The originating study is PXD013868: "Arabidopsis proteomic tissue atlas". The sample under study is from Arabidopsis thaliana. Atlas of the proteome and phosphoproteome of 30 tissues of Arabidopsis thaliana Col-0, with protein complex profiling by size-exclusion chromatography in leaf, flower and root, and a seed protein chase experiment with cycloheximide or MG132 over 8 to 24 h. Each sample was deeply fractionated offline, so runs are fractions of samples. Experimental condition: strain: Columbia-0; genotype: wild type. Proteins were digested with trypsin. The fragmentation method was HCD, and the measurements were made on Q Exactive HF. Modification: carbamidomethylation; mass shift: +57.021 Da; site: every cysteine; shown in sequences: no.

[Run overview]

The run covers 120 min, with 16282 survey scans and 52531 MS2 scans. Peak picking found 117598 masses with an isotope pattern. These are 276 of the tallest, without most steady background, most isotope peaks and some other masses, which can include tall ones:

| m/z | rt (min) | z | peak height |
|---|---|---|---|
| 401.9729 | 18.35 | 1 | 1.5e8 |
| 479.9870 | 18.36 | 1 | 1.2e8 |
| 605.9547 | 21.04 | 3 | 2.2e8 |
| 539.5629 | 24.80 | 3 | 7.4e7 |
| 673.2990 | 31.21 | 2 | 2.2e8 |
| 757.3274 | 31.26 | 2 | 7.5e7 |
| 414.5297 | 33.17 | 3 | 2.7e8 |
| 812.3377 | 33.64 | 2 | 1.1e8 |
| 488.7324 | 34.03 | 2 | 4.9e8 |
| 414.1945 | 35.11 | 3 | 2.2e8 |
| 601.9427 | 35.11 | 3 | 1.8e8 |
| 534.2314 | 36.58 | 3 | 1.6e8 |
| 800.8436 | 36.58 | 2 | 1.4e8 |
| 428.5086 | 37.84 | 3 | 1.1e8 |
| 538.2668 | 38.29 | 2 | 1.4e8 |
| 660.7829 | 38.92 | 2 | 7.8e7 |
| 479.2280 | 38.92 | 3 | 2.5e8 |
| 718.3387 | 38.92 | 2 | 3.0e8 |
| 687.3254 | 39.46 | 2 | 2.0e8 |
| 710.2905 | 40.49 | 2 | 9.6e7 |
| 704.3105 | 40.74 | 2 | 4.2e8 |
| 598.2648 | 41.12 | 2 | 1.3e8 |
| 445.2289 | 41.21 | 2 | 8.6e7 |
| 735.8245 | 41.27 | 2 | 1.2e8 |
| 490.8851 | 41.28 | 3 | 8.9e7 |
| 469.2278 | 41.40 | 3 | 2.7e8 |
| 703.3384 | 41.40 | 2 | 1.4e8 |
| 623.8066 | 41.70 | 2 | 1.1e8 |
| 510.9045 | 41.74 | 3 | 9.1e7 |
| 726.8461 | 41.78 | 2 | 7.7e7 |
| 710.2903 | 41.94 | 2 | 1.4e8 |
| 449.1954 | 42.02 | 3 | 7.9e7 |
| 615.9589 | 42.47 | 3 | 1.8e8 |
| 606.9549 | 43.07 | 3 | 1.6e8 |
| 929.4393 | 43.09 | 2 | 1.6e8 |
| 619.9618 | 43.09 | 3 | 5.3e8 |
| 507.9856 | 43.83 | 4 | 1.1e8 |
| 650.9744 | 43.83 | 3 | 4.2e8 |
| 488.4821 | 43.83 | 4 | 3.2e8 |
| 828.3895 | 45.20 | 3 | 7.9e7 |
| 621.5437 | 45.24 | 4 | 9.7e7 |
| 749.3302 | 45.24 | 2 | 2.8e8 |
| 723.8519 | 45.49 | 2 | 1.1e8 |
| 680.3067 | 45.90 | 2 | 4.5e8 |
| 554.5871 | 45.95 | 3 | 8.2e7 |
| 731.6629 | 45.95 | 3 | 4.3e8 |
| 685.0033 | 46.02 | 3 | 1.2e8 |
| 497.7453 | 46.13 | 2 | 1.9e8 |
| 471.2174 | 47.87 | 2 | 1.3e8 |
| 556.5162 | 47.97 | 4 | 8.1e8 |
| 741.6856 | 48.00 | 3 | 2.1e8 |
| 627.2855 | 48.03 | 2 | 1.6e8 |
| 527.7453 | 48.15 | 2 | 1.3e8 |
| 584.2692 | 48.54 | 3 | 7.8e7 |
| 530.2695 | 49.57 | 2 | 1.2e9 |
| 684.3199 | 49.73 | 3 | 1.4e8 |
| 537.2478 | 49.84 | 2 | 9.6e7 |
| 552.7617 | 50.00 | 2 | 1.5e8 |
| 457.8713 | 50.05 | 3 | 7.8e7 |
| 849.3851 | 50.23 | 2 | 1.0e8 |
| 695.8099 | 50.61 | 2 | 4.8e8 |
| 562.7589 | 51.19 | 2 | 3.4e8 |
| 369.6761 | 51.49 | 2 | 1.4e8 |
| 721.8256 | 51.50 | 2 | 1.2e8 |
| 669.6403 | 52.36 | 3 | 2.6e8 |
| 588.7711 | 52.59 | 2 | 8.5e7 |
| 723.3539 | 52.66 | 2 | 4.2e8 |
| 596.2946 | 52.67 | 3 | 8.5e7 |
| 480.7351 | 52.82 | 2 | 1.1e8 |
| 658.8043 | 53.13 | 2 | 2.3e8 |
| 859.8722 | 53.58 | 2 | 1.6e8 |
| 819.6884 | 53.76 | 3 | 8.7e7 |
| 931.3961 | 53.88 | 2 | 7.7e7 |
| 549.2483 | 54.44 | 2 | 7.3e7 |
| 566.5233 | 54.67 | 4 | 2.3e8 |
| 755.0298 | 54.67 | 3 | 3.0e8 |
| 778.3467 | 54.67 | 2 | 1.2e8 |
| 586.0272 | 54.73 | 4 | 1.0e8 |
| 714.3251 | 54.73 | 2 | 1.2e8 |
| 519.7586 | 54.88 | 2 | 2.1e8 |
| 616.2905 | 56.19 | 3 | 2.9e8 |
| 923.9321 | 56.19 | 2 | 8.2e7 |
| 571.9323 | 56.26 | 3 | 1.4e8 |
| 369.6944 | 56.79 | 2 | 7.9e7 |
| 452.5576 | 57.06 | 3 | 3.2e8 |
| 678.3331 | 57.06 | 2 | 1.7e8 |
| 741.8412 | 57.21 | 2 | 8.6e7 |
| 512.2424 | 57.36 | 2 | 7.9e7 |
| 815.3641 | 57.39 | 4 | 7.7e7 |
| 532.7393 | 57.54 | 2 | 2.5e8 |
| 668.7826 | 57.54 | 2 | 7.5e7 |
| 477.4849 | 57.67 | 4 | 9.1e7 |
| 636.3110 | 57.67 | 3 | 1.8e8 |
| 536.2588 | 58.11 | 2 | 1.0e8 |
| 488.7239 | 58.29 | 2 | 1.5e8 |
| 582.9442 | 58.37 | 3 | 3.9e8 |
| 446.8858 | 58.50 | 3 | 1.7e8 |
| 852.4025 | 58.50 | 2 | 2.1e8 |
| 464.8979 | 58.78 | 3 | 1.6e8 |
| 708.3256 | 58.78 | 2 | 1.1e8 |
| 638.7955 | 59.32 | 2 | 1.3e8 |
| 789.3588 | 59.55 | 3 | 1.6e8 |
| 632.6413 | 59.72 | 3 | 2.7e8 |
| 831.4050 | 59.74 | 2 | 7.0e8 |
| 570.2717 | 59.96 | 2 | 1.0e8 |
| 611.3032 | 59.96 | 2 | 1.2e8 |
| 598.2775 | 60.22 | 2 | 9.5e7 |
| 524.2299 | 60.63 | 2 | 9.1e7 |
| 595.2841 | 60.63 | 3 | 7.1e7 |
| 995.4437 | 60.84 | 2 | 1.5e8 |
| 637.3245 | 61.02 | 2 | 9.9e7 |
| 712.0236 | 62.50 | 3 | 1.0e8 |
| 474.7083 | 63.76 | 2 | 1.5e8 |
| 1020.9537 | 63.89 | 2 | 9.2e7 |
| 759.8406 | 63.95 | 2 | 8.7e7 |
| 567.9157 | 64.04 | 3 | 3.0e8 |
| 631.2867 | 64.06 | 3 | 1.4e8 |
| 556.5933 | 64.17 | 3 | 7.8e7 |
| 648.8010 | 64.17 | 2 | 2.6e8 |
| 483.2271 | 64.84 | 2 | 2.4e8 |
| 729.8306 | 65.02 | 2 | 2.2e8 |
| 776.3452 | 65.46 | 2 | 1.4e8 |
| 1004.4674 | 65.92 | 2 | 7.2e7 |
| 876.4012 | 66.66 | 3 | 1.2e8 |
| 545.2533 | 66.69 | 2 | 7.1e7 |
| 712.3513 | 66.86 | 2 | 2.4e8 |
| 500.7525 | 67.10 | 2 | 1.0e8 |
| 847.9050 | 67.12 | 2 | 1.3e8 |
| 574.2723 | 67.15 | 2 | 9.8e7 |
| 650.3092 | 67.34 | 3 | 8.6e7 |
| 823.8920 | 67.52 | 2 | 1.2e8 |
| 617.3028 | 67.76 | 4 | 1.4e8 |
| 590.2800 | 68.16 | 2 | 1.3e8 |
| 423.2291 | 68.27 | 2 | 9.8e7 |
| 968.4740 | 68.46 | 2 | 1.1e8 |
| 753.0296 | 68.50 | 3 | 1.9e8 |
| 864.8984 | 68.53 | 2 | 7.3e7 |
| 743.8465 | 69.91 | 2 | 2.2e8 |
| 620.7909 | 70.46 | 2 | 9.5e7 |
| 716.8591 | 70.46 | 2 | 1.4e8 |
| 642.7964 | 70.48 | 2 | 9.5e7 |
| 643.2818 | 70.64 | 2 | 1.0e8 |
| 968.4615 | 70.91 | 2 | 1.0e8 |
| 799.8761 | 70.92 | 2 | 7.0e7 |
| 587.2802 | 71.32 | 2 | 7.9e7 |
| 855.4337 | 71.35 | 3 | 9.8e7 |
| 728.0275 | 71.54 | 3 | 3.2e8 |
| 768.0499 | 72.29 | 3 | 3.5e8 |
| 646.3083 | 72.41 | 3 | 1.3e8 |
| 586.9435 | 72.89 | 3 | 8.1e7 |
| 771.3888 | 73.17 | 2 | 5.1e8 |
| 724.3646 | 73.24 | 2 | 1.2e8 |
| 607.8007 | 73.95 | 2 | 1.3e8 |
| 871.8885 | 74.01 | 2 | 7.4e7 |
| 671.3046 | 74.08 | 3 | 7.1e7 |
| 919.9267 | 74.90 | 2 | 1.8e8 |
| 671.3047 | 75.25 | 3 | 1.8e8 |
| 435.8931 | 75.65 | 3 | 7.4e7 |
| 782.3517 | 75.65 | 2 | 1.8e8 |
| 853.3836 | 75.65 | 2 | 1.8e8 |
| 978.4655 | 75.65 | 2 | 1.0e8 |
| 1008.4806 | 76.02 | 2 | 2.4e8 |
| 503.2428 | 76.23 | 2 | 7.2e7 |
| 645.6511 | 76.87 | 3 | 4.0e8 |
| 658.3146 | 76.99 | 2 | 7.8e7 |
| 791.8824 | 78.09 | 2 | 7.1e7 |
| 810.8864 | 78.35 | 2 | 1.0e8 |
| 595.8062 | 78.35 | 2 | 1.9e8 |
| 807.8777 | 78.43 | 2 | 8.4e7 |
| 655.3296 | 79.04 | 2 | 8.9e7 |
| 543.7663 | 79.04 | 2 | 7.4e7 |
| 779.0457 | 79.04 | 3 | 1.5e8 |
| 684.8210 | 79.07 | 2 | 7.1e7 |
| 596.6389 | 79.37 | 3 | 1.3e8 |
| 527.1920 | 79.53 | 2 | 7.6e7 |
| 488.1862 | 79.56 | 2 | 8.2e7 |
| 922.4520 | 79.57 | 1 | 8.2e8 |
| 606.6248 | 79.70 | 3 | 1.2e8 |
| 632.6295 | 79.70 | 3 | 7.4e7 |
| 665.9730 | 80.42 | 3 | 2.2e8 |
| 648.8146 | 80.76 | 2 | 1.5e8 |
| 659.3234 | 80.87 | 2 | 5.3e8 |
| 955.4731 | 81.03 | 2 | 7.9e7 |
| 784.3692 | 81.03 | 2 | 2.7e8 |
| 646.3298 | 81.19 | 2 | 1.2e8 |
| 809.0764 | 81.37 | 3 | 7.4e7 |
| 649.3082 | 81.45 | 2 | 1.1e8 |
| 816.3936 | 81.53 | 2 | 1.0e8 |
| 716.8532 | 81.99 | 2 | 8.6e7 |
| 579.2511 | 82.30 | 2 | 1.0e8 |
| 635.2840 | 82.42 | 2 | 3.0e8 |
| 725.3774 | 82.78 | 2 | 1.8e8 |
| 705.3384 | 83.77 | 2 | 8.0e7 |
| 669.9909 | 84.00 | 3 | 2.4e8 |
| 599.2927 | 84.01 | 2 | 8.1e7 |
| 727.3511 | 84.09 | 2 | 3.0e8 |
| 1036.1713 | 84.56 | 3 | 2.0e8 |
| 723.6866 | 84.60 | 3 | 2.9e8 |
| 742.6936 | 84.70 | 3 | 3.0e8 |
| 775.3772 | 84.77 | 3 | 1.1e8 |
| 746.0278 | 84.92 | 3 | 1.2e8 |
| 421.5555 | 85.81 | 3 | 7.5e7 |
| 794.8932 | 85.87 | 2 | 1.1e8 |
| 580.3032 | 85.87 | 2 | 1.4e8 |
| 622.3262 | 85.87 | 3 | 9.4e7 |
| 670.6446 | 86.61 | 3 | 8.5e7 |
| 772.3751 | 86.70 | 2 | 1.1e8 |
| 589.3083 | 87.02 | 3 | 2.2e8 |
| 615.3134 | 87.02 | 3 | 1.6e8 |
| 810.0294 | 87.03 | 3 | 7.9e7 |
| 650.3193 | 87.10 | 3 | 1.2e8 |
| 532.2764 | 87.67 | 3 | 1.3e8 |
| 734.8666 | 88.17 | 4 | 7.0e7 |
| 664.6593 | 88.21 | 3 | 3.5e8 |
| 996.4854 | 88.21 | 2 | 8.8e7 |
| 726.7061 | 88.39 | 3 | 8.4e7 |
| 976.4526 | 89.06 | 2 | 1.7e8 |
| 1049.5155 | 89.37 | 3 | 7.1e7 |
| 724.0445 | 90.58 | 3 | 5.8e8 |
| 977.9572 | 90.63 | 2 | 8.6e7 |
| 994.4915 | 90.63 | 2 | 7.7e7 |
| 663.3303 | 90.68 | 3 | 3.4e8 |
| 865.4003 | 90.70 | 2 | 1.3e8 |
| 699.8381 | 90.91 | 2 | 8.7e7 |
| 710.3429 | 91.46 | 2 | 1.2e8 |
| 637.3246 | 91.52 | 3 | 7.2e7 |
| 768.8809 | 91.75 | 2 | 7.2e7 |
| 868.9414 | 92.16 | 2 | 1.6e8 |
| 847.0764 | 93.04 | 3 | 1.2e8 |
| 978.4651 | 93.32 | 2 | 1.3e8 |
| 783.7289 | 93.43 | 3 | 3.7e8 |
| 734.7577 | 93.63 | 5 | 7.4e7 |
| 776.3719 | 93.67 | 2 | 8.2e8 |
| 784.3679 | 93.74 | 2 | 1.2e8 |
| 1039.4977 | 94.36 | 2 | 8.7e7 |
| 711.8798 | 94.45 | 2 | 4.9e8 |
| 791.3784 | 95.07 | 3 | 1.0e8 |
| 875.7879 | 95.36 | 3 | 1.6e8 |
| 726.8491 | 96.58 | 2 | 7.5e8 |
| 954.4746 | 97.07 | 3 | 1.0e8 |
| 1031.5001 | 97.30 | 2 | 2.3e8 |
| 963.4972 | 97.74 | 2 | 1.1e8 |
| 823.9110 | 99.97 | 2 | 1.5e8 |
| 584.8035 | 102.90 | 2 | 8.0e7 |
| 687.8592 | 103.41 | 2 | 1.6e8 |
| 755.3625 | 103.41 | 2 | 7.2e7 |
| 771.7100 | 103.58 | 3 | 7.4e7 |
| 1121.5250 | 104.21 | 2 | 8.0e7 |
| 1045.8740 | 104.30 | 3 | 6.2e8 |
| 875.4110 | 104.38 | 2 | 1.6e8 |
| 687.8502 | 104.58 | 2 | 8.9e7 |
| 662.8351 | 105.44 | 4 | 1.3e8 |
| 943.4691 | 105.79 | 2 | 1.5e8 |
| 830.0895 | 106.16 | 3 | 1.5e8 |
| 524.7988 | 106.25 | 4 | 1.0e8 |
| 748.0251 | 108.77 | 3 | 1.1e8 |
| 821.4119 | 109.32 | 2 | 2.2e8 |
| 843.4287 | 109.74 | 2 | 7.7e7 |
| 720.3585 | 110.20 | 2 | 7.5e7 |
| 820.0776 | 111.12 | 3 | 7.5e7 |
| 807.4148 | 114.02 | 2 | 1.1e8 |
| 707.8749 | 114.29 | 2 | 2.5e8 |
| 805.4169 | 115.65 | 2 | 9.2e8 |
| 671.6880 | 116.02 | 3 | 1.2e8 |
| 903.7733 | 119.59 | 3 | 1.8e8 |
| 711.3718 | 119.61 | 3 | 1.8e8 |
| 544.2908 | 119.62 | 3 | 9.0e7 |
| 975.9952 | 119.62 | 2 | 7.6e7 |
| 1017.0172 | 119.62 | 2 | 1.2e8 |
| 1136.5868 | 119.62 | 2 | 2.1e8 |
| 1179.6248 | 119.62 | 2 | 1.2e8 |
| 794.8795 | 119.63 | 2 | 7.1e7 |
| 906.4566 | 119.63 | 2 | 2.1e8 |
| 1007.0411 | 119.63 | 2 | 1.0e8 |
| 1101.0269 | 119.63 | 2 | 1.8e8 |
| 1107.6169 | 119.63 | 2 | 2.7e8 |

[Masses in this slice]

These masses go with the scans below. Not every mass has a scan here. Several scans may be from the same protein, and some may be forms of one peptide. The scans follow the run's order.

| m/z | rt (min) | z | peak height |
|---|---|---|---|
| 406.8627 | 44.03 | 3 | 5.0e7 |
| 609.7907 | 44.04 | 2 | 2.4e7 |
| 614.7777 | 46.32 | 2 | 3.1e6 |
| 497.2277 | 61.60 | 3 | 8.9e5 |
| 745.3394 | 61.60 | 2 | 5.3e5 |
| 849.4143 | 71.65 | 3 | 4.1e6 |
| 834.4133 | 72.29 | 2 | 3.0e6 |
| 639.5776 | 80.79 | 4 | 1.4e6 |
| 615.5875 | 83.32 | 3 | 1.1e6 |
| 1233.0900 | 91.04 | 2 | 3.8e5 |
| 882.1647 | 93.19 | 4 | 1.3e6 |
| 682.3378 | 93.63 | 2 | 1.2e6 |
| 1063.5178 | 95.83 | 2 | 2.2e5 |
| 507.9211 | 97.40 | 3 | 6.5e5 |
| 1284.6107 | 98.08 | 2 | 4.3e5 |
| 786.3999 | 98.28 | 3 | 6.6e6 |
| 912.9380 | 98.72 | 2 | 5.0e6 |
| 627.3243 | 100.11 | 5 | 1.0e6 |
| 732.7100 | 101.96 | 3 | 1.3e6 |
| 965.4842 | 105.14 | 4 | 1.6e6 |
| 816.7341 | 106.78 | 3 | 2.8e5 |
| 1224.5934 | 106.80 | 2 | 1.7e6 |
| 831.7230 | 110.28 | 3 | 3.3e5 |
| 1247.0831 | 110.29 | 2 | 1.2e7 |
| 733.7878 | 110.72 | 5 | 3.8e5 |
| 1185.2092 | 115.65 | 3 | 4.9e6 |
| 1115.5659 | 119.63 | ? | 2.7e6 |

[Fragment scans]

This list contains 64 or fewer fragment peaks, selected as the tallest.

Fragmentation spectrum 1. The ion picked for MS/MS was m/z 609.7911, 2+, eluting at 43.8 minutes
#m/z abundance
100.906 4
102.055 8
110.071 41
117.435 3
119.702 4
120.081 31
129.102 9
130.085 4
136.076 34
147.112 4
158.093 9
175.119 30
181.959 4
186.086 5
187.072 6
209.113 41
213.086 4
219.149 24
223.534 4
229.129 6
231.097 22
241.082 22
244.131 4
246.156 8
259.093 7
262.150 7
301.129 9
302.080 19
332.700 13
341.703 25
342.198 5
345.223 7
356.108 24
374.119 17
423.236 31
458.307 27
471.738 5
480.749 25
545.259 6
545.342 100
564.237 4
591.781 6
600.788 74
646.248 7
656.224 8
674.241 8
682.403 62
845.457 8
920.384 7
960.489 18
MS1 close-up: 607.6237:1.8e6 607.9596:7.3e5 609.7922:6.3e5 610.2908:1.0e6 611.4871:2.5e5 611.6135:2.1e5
Top hit: EEDYHSLVAR 99%
Protein: Serine/threonine-protein phosphatase 2A activator (T3H13.2, Q9ZPE6)
Matched peaks: 175.119 -> y1, 246.156 -> y2, 345.223 -> y3, 458.307 -> y4, 545.342 -> y5, 682.403 -> y6, 341.703 -> y6^2, 845.457 -> y7, 423.236 -> y7^2, 960.489 -> y8, 480.749 -> y8^2, 259.093 -> b2, 374.119 -> b3, 674.241 -> b5, 158.093 -> y1-NH3, 229.129 -> y2-NH3, 332.700 -> y6-H2O^2, 471.738 -> y8-H2O^2, 241.082 -> b2-H2O, 356.108 -> b3-H2O, 656.224 -> b5-H2O, 102.055 -> a1, 231.097 -> a2, 646.248 -> a5, 600.788 -> p-H2O^2, 301.129 -> int(YH), 110.071 -> H immonium, 136.076 -> Y immonium

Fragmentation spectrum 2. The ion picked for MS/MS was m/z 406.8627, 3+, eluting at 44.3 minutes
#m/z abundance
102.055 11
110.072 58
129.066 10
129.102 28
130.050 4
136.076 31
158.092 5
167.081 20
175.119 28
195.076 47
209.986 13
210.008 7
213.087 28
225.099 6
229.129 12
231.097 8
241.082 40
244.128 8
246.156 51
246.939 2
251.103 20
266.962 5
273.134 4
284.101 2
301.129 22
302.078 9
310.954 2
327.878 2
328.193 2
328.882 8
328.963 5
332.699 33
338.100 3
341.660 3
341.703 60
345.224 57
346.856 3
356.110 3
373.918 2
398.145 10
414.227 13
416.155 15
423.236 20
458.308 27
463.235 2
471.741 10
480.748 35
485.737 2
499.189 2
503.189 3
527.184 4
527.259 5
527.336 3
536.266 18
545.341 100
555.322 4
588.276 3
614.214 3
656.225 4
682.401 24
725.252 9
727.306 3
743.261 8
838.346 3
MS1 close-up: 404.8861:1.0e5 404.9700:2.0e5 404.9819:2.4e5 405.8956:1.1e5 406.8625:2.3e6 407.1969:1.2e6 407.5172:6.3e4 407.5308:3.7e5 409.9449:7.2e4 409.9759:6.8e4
The same neutral mass as scan 1, at another charge and at about the same time. Recurring here: scan 1's y2, y3, y4, y5, y6, y6^2, y7^2 and y8^2.
Top hit: EEDYHSLVAR 99%
Protein: Serine/threonine-protein phosphatase 2A activator (T3H13.2, Q9ZPE6)
Matched peaks: 175.119 -> y1, 246.156 -> y2, 345.224 -> y3, 458.308 -> y4, 545.341 -> y5, 682.401 -> y6, 341.703 -> y6^2, 423.236 -> y7^2, 480.748 -> y8^2, 158.092 -> y1-NH3, 229.129 -> y2-NH3, 332.699 -> y6-H2O^2, 414.227 -> y7-H2O^2, 471.741 -> y8-H2O^2, 536.266 -> y9-H2O^2, 241.082 -> b2-H2O, 356.110 -> b3-H2O, 656.225 -> b5-H2O, 743.261 -> b6-H2O, 102.055 -> a1, 231.097 -> a2, 225.099 -> int(HS), 273.134 -> int(YH-CO), 301.129 -> int(YH), 416.155 -> int(DYH), 503.189 -> int(DYHS), 110.072 -> H immonium, 136.076 -> Y immonium

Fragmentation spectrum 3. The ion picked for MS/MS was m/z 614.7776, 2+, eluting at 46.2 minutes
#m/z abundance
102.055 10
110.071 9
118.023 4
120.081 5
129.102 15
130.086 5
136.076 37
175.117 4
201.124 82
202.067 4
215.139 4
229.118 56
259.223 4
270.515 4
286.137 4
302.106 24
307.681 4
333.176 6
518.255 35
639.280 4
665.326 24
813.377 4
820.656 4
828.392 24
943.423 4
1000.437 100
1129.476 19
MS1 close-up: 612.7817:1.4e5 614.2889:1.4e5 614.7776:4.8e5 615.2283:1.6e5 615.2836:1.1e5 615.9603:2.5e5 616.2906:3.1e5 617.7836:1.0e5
Top hit: VEGDYFGQGEK 99%
Protein: Transmembrane 9 superfamily member 5 (TMN5, F4HW17)
Matched peaks: 333.176 -> y3, 518.255 -> y5, 665.326 -> y6, 828.392 -> y7, 943.423 -> y8, 1000.437 -> y9, 1129.476 -> y10, 229.118 -> b2, 286.137 -> b3, 129.102 -> y1-H2O, 130.086 -> y1-NH3, 201.124 -> a2, 102.055 -> E immonium, 120.081 -> F immonium, 136.076 -> Y immonium

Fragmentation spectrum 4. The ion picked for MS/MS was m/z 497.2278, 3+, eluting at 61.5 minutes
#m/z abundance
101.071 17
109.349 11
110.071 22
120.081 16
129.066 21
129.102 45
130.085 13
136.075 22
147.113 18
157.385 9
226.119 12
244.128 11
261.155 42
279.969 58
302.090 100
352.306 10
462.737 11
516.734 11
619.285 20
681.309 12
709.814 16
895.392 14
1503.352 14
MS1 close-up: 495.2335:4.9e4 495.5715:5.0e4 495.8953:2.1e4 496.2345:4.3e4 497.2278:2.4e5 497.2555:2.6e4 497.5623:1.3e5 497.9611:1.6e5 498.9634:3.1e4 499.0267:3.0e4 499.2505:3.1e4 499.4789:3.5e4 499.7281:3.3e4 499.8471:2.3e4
Top hit: AGDTIHEFGWDNK 99%
Protein: Endoglucanase (AT9943_LOCUS2033, A0A7G2DYX9)
Matched peaks: 147.113 -> y1, 261.155 -> y2, 619.285 -> y5, 895.392 -> y7, 516.734 -> y8^2, 681.309 -> y11^2, 709.814 -> y12^2, 129.066 -> b2, 129.102 -> y1-H2O, 130.085 -> y1-NH3, 244.128 -> y2-NH3, 101.071 -> a2, 110.071 -> H immonium, 120.081 -> F immonium

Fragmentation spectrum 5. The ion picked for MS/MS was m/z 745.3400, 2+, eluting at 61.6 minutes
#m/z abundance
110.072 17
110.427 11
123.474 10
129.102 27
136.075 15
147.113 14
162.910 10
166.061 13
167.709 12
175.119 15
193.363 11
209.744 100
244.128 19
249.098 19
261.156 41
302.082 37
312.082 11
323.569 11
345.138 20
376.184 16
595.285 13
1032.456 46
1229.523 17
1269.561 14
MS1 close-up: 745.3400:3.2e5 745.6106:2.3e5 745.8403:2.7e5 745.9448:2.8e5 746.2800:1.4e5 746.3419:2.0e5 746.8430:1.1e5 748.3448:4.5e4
Top hit: AGDTIHEFGWDNK 99%
Protein: Endoglucanase (AT9943_LOCUS2033, A0A7G2DYX9)
Matched peaks: 147.113 -> y1, 261.156 -> y2, 376.184 -> y3, 1032.456 -> y8, 345.138 -> b4, 595.285 -> b6, 1229.523 -> b11, 129.102 -> y1-H2O, 244.128 -> y2-NH3, 110.072 -> H immonium

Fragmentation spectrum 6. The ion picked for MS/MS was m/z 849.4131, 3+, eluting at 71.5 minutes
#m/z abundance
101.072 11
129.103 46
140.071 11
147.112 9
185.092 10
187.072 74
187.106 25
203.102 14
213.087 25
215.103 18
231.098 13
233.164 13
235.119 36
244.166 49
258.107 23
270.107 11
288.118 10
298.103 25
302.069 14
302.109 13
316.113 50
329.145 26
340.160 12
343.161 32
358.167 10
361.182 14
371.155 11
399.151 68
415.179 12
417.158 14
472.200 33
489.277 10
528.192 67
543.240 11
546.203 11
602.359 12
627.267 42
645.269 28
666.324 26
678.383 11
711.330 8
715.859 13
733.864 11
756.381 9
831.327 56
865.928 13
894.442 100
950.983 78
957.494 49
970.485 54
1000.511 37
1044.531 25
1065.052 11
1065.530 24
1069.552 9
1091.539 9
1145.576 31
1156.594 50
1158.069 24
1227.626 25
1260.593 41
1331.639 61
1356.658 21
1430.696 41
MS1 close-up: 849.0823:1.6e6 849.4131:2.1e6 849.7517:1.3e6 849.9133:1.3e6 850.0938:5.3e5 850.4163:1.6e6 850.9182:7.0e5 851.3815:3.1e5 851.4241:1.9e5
Top hit: ETGEEVLGNSVVADTSPEELKGER isolated at M+1 99%
Protein: Senescence/dehydration-associated protein At3g51250 (At3g51250, Q9SD22)
Matched peaks: 361.182 -> y3, 489.277 -> y4, 602.359 -> y5, 957.494 -> y8, 1044.531 -> y9, 1145.576 -> y10, 1260.593 -> y11, 1331.639 -> y12, 666.324 -> y12^2, 1430.696 -> y13, 715.859 -> y13^2, 865.928 -> y16^2, 894.442 -> y17^2, 950.983 -> y18^2, 1000.511 -> y19^2, 1158.069 -> y22^2, 231.098 -> b2, 288.118 -> b3, 417.158 -> b4, 546.203 -> b5, 645.269 -> b6, 756.381 -> y14-H2O^2, 213.087 -> b2-H2O, 270.107 -> b3-H2O, 399.151 -> b4-H2O, 528.192 -> b5-H2O, 627.267 -> b6-H2O, 203.102 -> a2, 185.092 -> int(SP), 187.072 -> int(GE), 187.106 -> int(SV), 298.103 -> int(GEE-H2O), 316.113 -> int(GEE), 415.179 -> int(GEEV)

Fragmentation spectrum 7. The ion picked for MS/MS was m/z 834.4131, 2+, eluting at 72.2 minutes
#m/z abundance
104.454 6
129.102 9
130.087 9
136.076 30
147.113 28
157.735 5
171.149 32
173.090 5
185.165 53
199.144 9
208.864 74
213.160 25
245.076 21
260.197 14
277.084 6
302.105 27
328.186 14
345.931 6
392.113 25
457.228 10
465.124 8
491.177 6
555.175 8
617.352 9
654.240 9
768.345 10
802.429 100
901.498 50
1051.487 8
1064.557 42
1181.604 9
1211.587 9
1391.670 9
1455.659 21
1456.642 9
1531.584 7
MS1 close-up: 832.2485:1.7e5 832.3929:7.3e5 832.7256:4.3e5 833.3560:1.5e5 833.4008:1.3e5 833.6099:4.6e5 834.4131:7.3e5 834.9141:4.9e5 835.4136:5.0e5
Top hit: VLDEM[Oxidation]YVGQDELIK 99%
Protein: SH3 domain-containing protein (TASH3, F4IL68)
Matched peaks: 147.113 -> y1, 260.197 -> y2, 617.352 -> y5, 802.429 -> y7, 901.498 -> y8, 1064.557 -> y9, 1211.587 -> y10, 1455.659 -> y12, 213.160 -> b2, 328.186 -> b3, 457.228 -> b4, 1051.487 -> b9, 129.102 -> y1-H2O, 130.087 -> y1-NH3, 1391.670 -> y12-CH4SO, 185.165 -> a2, 245.076 -> int(DE), 277.084 -> int(EM[Oxidation]), 392.113 -> int(DEM[Oxidation]), 555.175 -> int(DEM[Oxidation]Y), 136.076 -> Y immonium

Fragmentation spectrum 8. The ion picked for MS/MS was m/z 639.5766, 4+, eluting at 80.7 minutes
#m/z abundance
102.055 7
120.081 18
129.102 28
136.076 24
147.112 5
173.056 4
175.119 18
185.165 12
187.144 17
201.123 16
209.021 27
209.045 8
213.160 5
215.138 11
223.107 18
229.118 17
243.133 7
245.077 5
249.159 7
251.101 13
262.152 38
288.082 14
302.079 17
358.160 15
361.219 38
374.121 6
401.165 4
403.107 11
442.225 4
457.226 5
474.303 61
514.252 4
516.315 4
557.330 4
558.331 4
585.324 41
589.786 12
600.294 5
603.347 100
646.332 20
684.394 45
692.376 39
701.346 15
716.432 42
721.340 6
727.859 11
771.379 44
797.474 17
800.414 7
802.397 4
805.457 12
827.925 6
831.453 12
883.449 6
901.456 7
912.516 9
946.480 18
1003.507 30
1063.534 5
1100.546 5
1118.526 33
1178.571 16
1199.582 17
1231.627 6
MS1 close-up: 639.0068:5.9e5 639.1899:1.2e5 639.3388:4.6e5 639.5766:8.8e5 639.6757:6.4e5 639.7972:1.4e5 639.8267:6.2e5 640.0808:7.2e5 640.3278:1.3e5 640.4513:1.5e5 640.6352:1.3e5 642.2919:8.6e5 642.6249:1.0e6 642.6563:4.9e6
Top hit: ISKNEEVTISYIDEELPYKER 99%
Protein: Histone-lysine N-methyltransferase ATXR2 (ATXR2, Q5PP37)
Matched peaks: 175.119 -> y1, 692.376 -> y5, 805.457 -> y6, 1063.534 -> y8, 1178.571 -> y9, 589.786 -> y9^2, 646.332 -> y10^2, 727.859 -> y11^2, 771.379 -> y12^2, 827.925 -> y13^2, 201.123 -> b2, 701.346 -> b6, 800.414 -> b7, 901.456 -> b8, 883.449 -> b8-H2O, 442.225 -> b8-H2O^2, 802.397 -> b14-H2O^2, 358.160 -> int(EEV), 374.121 -> int(DEE), 102.055 -> E immonium, 136.076 -> Y immonium

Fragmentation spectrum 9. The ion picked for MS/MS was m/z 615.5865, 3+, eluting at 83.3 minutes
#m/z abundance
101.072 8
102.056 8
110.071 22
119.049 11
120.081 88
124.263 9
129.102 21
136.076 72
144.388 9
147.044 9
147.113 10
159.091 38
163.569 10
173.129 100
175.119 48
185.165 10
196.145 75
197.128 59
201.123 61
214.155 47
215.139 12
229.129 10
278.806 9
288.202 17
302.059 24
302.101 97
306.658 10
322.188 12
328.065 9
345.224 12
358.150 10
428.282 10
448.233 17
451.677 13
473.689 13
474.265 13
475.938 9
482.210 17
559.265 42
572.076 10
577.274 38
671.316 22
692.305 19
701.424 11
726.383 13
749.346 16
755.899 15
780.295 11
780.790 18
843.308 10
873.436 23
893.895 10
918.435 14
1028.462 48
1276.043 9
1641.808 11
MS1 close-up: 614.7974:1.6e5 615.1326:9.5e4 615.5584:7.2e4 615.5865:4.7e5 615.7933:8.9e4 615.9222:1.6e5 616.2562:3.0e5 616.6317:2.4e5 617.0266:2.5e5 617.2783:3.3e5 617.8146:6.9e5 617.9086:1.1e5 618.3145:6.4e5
Top hit: no reliable match

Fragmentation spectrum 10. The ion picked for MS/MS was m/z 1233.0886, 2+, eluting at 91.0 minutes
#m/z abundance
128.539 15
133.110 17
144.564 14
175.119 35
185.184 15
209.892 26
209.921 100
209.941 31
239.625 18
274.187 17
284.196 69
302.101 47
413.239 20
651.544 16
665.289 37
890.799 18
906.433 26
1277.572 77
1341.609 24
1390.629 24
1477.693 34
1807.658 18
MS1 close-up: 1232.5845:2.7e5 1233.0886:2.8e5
Top hit: VALLEAECTSLNQELQDM[Oxidation]EVR isolated at M+1 90%
Protein: Golgin candidate 1 (GC1, Q8S8N9)
Matched peaks: 175.119 -> y1, 274.187 -> y2, 665.289 -> y5, 906.433 -> y7, 1277.572 -> y10, 1477.693 -> y12, 284.196 -> b3

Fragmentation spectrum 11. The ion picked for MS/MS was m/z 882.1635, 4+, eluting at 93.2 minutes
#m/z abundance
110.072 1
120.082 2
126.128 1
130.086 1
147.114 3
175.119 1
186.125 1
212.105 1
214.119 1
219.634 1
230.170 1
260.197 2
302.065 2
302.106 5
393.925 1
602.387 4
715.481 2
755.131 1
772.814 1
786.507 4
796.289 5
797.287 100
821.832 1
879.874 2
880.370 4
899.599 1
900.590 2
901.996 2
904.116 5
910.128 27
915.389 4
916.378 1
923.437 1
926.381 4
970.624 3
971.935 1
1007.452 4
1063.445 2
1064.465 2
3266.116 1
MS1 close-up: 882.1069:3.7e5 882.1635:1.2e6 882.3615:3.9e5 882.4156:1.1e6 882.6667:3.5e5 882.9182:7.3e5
Top hit: unknown

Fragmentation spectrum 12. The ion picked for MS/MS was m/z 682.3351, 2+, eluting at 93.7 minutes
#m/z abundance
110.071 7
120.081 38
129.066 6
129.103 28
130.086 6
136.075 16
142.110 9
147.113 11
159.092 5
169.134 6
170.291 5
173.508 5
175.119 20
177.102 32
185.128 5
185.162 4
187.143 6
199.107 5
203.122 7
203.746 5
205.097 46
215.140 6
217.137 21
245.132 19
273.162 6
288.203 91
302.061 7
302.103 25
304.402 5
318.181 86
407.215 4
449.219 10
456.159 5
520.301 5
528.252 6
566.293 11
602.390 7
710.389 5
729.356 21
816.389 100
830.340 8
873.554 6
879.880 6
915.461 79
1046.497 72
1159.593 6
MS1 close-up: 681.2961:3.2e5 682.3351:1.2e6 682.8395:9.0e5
Top hit: GFIMVSYYDIR 90%
Protein: Protein MEI2-like 4 (ML4, Q9LYN7)
Matched peaks: 175.119 -> y1, 288.203 -> y2, 566.293 -> y4, 729.356 -> y5, 816.389 -> y6, 915.461 -> y7, 1046.497 -> y8, 205.097 -> b2, 318.181 -> b3, 449.219 -> b4, 177.102 -> a2, 217.137 -> int(IM-CO), 245.132 -> int(IM), 120.081 -> F immonium, 136.075 -> Y immonium

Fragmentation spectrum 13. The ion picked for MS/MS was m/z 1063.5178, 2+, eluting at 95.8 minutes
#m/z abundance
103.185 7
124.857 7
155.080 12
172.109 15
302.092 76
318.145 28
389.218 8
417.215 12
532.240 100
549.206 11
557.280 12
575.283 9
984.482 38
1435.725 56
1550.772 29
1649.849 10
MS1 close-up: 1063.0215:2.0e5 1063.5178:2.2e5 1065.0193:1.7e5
Top hit: GTPGYVDPEYVVTQELTEK isolated at M+1 60%
Protein: Probable receptor-like protein kinase At1g49730 (At1g49730, Q9FX99), if the peptide is right
Matched peaks: 1435.725 -> y12, 1550.772 -> y13, 1649.849 -> y14, 575.283 -> b6, 557.280 -> b6-H2O, 318.145 -> int(PGY), 417.215 -> int(PGYV), 532.240 -> int(PGYVD)

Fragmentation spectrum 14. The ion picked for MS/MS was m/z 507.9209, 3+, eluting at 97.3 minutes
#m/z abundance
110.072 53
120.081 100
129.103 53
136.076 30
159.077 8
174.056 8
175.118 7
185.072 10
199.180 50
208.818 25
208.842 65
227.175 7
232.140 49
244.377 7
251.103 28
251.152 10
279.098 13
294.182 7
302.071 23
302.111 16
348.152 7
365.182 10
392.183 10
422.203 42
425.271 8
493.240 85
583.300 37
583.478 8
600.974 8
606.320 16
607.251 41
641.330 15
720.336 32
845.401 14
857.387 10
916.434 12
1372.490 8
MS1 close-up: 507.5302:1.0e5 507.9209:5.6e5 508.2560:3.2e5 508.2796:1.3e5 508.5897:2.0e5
Top hit: IHFNAFDALAGW[Dioxidation]K 90%
Protein: TIP41-like protein (TIP41L, Q8VXY4)
Matched peaks: 365.182 -> y2, 422.203 -> y3, 493.240 -> y4, 606.320 -> y5, 251.152 -> b2, 583.300 -> b5, 845.401 -> b7, 916.434 -> b8, 129.103 -> y1-H2O, 348.152 -> y2-NH3, 110.072 -> H immonium, 120.081 -> F immonium

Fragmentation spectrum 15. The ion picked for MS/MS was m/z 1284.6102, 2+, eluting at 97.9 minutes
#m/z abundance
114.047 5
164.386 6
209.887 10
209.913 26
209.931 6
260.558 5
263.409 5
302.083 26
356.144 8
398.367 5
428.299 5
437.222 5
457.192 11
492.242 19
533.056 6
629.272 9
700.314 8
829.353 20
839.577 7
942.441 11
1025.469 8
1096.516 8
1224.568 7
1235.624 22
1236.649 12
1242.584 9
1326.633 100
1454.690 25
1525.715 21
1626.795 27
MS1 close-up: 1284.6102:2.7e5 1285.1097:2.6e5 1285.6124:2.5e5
Top hit: TPEETAAELTAQPNFSEFITSER 90%
Protein: Probable anion transporter 4, chloroplastic (ANTR4, Q66GI9)
Matched peaks: 492.242 -> y4, 1326.633 -> y11, 1454.690 -> y12, 1525.715 -> y13, 457.192 -> b4, 629.272 -> b6, 700.314 -> b7, 829.353 -> b8, 942.441 -> b9, 1242.584 -> b12, 1025.469 -> b10-H2O, 1096.516 -> b11-H2O, 1224.568 -> b12-H2O, 356.144 -> int(PEE)

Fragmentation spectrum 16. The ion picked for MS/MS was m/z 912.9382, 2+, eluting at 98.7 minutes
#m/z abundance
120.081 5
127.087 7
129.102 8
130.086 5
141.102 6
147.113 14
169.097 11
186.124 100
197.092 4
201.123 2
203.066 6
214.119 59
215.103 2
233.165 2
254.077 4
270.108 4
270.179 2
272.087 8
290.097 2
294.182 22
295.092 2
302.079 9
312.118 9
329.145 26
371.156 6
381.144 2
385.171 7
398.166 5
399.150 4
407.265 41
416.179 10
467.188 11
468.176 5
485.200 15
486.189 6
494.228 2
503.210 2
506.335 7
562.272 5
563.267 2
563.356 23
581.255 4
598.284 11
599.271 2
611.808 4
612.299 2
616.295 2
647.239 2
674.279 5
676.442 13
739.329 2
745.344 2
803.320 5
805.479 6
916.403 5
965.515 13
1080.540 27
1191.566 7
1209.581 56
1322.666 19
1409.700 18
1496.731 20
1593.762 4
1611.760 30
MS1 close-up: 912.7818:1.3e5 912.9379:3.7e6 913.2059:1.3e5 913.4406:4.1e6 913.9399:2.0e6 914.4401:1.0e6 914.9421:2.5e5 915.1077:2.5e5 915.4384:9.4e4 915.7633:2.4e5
Top hit: NVDSSIEDCELGVLFK 99%
Protein: Protein MEI2-like 4 (ML4, Q9LYN7)
Matched peaks: 147.113 -> y1, 294.182 -> y2, 407.265 -> y3, 506.335 -> y4, 563.356 -> y5, 676.442 -> y6, 805.479 -> y7, 965.515 -> y8, 1080.540 -> y9, 1209.581 -> y10, 1322.666 -> y11, 1409.700 -> y12, 1496.731 -> y13, 1611.760 -> y14, 214.119 -> b2, 329.145 -> b3, 416.179 -> b4, 503.210 -> b5, 616.295 -> b6, 745.344 -> b7, 129.102 -> y1-H2O, 130.086 -> y1-NH3, 1191.566 -> y10-H2O, 1593.762 -> y14-H2O, 197.092 -> b2-NH3, 312.118 -> b3-NH3, 398.166 -> b4-H2O, 399.150 -> b4-NH3, 485.200 -> b5-H2O, 486.189 -> b5-NH3, 598.284 -> b6-H2O, 599.271 -> b6-NH3, 186.124 -> a2, 201.123 -> int(SI), 203.066 -> int(DS), 215.103 -> int(VD), 270.179 -> int(LGV), 272.087 -> int(DSS-H2O), 290.097 -> int(DSS), 120.081 -> F immonium

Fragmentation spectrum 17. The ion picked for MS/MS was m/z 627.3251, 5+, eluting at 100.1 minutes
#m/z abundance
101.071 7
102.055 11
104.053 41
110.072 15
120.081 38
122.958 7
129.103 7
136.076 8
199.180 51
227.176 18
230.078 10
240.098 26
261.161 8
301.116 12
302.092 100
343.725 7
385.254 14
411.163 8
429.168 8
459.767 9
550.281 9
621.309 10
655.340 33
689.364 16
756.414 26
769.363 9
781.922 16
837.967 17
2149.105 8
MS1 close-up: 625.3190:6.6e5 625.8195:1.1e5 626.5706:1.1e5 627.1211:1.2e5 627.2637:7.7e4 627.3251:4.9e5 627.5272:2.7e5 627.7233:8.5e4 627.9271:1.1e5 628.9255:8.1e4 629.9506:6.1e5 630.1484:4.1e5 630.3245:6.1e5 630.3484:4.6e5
Top hit: LIENNAMEQADNLLLAHSHFLAYHPLR isolated at M+2 60%
Protein: Endoglucanase (AT9943_LOCUS2033, A0A7G2DYX9), if the peptide is right
Matched peaks: 385.254 -> y3, 756.414 -> y6, 689.364 -> y11^2, 837.967 -> y14^2, 227.176 -> b2, 655.340 -> b6, 769.363 -> b7-NH3, 199.180 -> a2, 230.078 -> int(DN), 261.161 -> int(FL), 301.116 -> int(ADN), 101.071 -> Q immonium, 102.055 -> E immonium, 104.053 -> M immonium, 110.072 -> H immonium, 120.081 -> F immonium, 136.076 -> Y immonium

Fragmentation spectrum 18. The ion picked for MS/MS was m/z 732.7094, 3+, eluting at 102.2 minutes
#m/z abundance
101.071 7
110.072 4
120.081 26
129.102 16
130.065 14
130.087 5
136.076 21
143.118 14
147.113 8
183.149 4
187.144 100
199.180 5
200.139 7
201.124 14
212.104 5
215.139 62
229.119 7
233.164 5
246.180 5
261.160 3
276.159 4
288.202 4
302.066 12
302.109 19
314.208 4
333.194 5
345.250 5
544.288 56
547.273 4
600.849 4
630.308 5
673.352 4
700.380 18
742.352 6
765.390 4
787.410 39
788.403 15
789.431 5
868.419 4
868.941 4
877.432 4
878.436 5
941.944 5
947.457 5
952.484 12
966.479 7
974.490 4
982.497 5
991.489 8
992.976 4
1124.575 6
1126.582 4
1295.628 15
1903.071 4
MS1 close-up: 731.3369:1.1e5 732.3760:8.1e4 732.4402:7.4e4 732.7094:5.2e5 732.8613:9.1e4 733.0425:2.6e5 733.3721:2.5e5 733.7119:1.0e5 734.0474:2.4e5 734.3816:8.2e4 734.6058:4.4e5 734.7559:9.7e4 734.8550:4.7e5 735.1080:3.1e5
Top hit: GLFAEHSPLLDDISGVPNWK isolated at M+1 90%
Protein: Serine/threonine-protein phosphatase 2A activator (T3H13.2, Q9ZPE6)
Matched peaks: 147.113 -> y1, 333.194 -> y2, 544.288 -> y4, 700.380 -> y6, 787.410 -> y7, 742.352 -> b7, 952.484 -> b9, 1295.628 -> b12, 129.102 -> y1-H2O, 130.087 -> y1-NH3, 143.118 -> a2, 110.072 -> H immonium, 120.081 -> F immonium

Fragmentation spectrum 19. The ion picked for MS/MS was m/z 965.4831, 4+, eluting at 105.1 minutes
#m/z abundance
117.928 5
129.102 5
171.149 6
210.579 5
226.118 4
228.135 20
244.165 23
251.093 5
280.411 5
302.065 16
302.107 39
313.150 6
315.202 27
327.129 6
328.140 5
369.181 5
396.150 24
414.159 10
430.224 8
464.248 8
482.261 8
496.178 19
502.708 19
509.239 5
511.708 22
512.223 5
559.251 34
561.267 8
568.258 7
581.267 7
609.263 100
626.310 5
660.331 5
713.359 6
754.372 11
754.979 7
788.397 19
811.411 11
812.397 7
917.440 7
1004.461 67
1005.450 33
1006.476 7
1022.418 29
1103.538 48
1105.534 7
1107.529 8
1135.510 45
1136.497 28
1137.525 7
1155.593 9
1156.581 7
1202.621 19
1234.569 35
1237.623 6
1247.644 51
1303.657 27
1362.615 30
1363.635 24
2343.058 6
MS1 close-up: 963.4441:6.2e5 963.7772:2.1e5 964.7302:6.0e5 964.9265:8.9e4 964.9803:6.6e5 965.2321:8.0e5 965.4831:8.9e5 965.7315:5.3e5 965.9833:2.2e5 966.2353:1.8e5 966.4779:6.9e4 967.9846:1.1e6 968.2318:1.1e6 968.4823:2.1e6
Top hit: HADGDIPNDSLVQPSPSLPDKEIEVVVSENLMDAPK isolated at M+3 90%
Protein: Golgin candidate 1 (GC1, Q8S8N9)
Matched peaks: 244.165 -> y2, 315.202 -> y3, 430.224 -> y4, 561.267 -> y5, 788.397 -> y7, 917.440 -> y8, 1004.461 -> y9, 1103.538 -> y10, 1202.621 -> y11, 1155.593 -> y21^2, 1247.644 -> y23^2, 496.178 -> b5, 609.263 -> b6, 1022.418 -> b10, 511.708 -> b10^2, 1135.510 -> b11, 568.258 -> b11^2, 1234.569 -> b12, 1362.615 -> b13, 129.102 -> y1-H2O, 502.708 -> b10-H2O^2, 559.251 -> b11-H2O^2, 581.267 -> a6, 226.118 -> int(QP), 228.135 -> int(VQ), 313.150 -> int(QPS), 327.129 -> int(PND), 414.159 -> int(PNDS), 482.261 -> int(PSPSL), 626.310 -> int(PNDSLV)

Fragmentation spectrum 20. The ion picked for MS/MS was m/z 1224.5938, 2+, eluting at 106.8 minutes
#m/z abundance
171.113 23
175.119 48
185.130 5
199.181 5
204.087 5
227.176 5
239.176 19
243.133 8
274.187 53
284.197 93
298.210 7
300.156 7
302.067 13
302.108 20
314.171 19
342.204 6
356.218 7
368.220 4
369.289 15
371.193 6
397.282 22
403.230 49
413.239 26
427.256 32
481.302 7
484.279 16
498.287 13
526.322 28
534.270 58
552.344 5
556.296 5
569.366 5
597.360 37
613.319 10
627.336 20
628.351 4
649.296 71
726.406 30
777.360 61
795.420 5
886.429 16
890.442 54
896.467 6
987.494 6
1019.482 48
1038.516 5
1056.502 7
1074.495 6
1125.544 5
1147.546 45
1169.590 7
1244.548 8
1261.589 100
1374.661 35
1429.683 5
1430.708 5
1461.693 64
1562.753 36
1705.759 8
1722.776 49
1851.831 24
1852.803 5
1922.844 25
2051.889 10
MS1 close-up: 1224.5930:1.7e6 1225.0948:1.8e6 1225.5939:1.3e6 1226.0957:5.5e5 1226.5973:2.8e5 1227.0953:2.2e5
Top hit: VALLEAECTSLNQELQDMEVR 99%
Protein: Golgin candidate 1 (GC1, Q8S8N9)
Matched peaks: 175.119 -> y1, 274.187 -> y2, 403.230 -> y3, 534.270 -> y4, 649.296 -> y5, 777.360 -> y6, 890.442 -> y7, 1019.482 -> y8, 1147.546 -> y9, 1261.589 -> y10, 1374.661 -> y11, 1461.693 -> y12, 1562.753 -> y13, 1722.776 -> y14, 1851.831 -> y15, 1922.844 -> y16, 2051.889 -> y17, 171.113 -> b2, 284.197 -> b3, 397.282 -> b4, 526.322 -> b5, 597.360 -> b6, 726.406 -> b7, 886.429 -> b8, 987.494 -> b9, 1074.495 -> b10, 1429.683 -> b13, 1244.548 -> y10-NH3, 1705.759 -> y14-NH3, 1056.502 -> b10-H2O, 1169.590 -> b11-H2O, 369.289 -> a4, 569.366 -> a6, 185.130 -> int(AL), 199.181 -> int(LL-CO), 227.176 -> int(LL), 243.133 -> int(LE), 298.210 -> int(ALL), 314.171 -> int(LEA), 356.218 -> int(LLE), 371.193 -> int(QEL), 427.256 -> int(ALLE)

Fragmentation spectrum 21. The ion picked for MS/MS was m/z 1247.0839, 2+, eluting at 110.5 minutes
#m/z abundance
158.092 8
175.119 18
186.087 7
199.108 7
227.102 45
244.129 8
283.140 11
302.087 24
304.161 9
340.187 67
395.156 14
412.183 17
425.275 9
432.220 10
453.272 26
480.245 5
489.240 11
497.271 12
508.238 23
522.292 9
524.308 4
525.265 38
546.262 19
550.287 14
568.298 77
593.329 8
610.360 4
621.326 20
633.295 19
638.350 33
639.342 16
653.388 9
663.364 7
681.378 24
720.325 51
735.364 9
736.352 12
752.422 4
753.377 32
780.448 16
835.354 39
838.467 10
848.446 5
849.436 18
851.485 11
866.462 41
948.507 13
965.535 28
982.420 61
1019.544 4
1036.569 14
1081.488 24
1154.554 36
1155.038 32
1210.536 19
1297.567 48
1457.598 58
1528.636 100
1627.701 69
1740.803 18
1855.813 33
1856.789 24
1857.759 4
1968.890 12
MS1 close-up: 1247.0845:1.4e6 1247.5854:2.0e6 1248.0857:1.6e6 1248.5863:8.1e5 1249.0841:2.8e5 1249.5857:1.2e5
Top hit: NAPELLDIVACSEVFDSSGGGAER 99%
Protein: Cytosolic Fe-S cluster assembly factor NBP35 (NBP35, Q8H1Q2)
Matched peaks: 175.119 -> y1, 304.161 -> y2, 432.220 -> y4, 489.240 -> y5, 546.262 -> y6, 633.295 -> y7, 720.325 -> y8, 835.354 -> y9, 982.420 -> y10, 1081.488 -> y11, 1210.536 -> y12, 1297.567 -> y13, 1457.598 -> y14, 1528.636 -> y15, 1627.701 -> y16, 1740.803 -> y17, 1855.813 -> y18, 1968.890 -> y19, 1154.554 -> y22^2, 186.087 -> b2, 283.140 -> b3, 412.183 -> b4, 525.265 -> b5, 638.350 -> b6, 753.377 -> b7, 866.462 -> b8, 965.535 -> b9, 1036.569 -> b10, 395.156 -> b4-NH3, 508.238 -> b5-NH3, 621.326 -> b6-NH3, 735.364 -> b7-H2O, 736.352 -> b7-NH3, 848.446 -> b8-H2O, 849.436 -> b8-NH3, 948.507 -> b9-NH3, 1019.544 -> b10-NH3, 158.092 -> a2, 497.271 -> a5, 610.360 -> a6, 838.467 -> a8, 199.108 -> int(PE-CO), 227.102 -> int(PE), 340.187 -> int(PEL), 453.272 -> int(PELL), 568.298 -> int(PELLD), 681.378 -> int(PELLDI)

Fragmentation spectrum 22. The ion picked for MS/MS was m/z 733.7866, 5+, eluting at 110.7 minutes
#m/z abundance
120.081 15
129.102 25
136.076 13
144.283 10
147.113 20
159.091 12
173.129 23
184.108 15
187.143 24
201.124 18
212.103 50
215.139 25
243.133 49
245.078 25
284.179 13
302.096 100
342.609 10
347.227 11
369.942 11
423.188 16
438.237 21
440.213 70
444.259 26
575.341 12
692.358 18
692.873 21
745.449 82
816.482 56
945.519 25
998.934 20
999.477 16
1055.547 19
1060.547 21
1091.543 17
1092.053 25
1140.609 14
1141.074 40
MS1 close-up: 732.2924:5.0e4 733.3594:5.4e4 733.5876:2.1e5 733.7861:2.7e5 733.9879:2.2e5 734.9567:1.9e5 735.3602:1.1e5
Top hit: LKDWHEYPQWKPLSLSTAVPNLDEAGLDLLSK isolated at M+1 85%
Protein: Cyclin-dependent kinase B2-2 (CDKB2-2, Q8LG64)
Matched peaks: 147.113 -> y1, 347.227 -> y3, 575.341 -> y5, 745.449 -> y7, 816.482 -> y8, 945.519 -> y9, 1060.547 -> y10, 692.873 -> y13^2, 1055.547 -> b17^2, 1140.609 -> b19^2, 129.102 -> y1-H2O, 440.213 -> int(PNLD), 136.076 -> Y immonium, 159.091 -> W immonium

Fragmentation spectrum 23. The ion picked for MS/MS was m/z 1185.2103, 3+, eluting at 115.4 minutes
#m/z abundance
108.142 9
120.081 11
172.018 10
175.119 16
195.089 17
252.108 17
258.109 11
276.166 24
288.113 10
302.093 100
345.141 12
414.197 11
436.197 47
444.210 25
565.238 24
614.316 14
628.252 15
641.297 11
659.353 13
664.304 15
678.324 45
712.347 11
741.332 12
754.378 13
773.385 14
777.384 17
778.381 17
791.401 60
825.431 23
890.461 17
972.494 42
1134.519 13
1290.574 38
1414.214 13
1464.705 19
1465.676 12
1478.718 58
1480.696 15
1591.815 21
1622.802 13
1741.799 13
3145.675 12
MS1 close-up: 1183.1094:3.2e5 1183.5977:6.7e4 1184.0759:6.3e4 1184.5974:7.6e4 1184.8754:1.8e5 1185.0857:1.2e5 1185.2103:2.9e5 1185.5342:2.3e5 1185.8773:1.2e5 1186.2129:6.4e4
Top hit: no confident match

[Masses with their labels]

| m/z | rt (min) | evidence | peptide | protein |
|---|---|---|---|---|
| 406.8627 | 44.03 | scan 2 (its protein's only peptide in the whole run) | EEDYHSLVAR | T3H13.2 (rests on one peptide) |
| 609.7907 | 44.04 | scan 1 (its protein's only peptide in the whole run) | EEDYHSLVAR | T3H13.2 (rests on one peptide) |
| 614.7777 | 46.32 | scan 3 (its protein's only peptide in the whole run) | VEGDYFGQGEK | TMN5 (rests on one peptide) |
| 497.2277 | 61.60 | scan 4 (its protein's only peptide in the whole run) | AGDTIHEFGWDNK | Endoglucanase (A0A7G2DYX9) (rests on one peptide) |
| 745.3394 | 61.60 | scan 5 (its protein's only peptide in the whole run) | AGDTIHEFGWDNK | Endoglucanase (A0A7G2DYX9) (rests on one peptide) |
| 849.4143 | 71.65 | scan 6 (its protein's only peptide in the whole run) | ETGEEVLGNSVVADTSPEELKGER isolated at M+1 | At3g51250 (rests on one peptide) |
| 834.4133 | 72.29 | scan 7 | VLDEM[Oxidation]YVGQDELIK | TASH3 |
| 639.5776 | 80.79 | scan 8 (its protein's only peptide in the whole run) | ISKNEEVTISYIDEELPYKER | ATXR2 (rests on one peptide) |
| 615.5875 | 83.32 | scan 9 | unknown | - |
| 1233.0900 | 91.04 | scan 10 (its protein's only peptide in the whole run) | VALLEAECTSLNQELQDM[Oxidation]EVR isolated at M+1 | GC1 (rests on one peptide) |
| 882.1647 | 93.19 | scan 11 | unknown | - |
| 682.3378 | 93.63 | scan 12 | GFIMVSYYDIR | ML4 |
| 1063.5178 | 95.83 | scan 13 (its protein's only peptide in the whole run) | GTPGYVDPEYVVTQELTEK isolated at M+1 (uncertain) | At1g49730, if the peptide is right (rests on one peptide) |
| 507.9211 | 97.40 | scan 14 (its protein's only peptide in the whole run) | IHFNAFDALAGW[Dioxidation]K | TIP41L (rests on one peptide) |
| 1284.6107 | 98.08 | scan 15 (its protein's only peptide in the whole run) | TPEETAAELTAQPNFSEFITSER | ANTR4 (rests on one peptide) |
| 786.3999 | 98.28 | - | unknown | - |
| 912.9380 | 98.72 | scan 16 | NVDSSIEDCELGVLFK | ML4 |
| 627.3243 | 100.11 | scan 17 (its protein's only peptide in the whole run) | LIENNAMEQADNLLLAHSHFLAYHPLR isolated at M+2 (uncertain) | Endoglucanase (A0A7G2DYX9), if the peptide is right (rests on one peptide) |
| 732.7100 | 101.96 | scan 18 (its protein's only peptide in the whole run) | GLFAEHSPLLDDISGVPNWK isolated at M+1 | T3H13.2 (rests on one peptide) |
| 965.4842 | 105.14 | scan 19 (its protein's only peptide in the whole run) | HADGDIPNDSLVQPSPSLPDKEIEVVVSENLMDAPK isolated at M+3 | GC1 (rests on one peptide) |
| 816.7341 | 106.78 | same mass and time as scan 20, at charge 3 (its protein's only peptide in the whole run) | VALLEAECTSLNQELQDMEVR | GC1 (rests on one peptide) |
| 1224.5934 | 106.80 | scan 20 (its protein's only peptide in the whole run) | VALLEAECTSLNQELQDMEVR | GC1 (rests on one peptide) |
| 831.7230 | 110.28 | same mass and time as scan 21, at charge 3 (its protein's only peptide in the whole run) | NAPELLDIVACSEVFDSSGGGAER | NBP35 (rests on one peptide) |
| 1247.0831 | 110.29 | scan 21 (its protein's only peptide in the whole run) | NAPELLDIVACSEVFDSSGGGAER | NBP35 (rests on one peptide) |
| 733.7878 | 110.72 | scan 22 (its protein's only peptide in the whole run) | LKDWHEYPQWKPLSLSTAVPNLDEAGLDLLSK isolated at M+1 | CDKB2-2 (rests on one peptide) |
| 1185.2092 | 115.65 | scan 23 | unknown | - |
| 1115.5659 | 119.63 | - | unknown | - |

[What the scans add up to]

- Scans 1, 2 and 18: 2 peptides of Serine/threonine-protein phosphatase 2A activator (T3H13.2, Q9ZPE6). These scans cover residues 247-256 and 339-358 of its 401 residues.
- Scans 10, 19 and 20: 2 peptides of Golgin candidate 1 (GC1, Q8S8N9). These scans cover residues 147-182 and 466-486 of its 707 residues.
- Scans 12 and 16: 2 peptides of Protein MEI2-like 4 (ML4, Q9LYN7). These scans cover residues 217-232 and 248-258 of its 907 residues.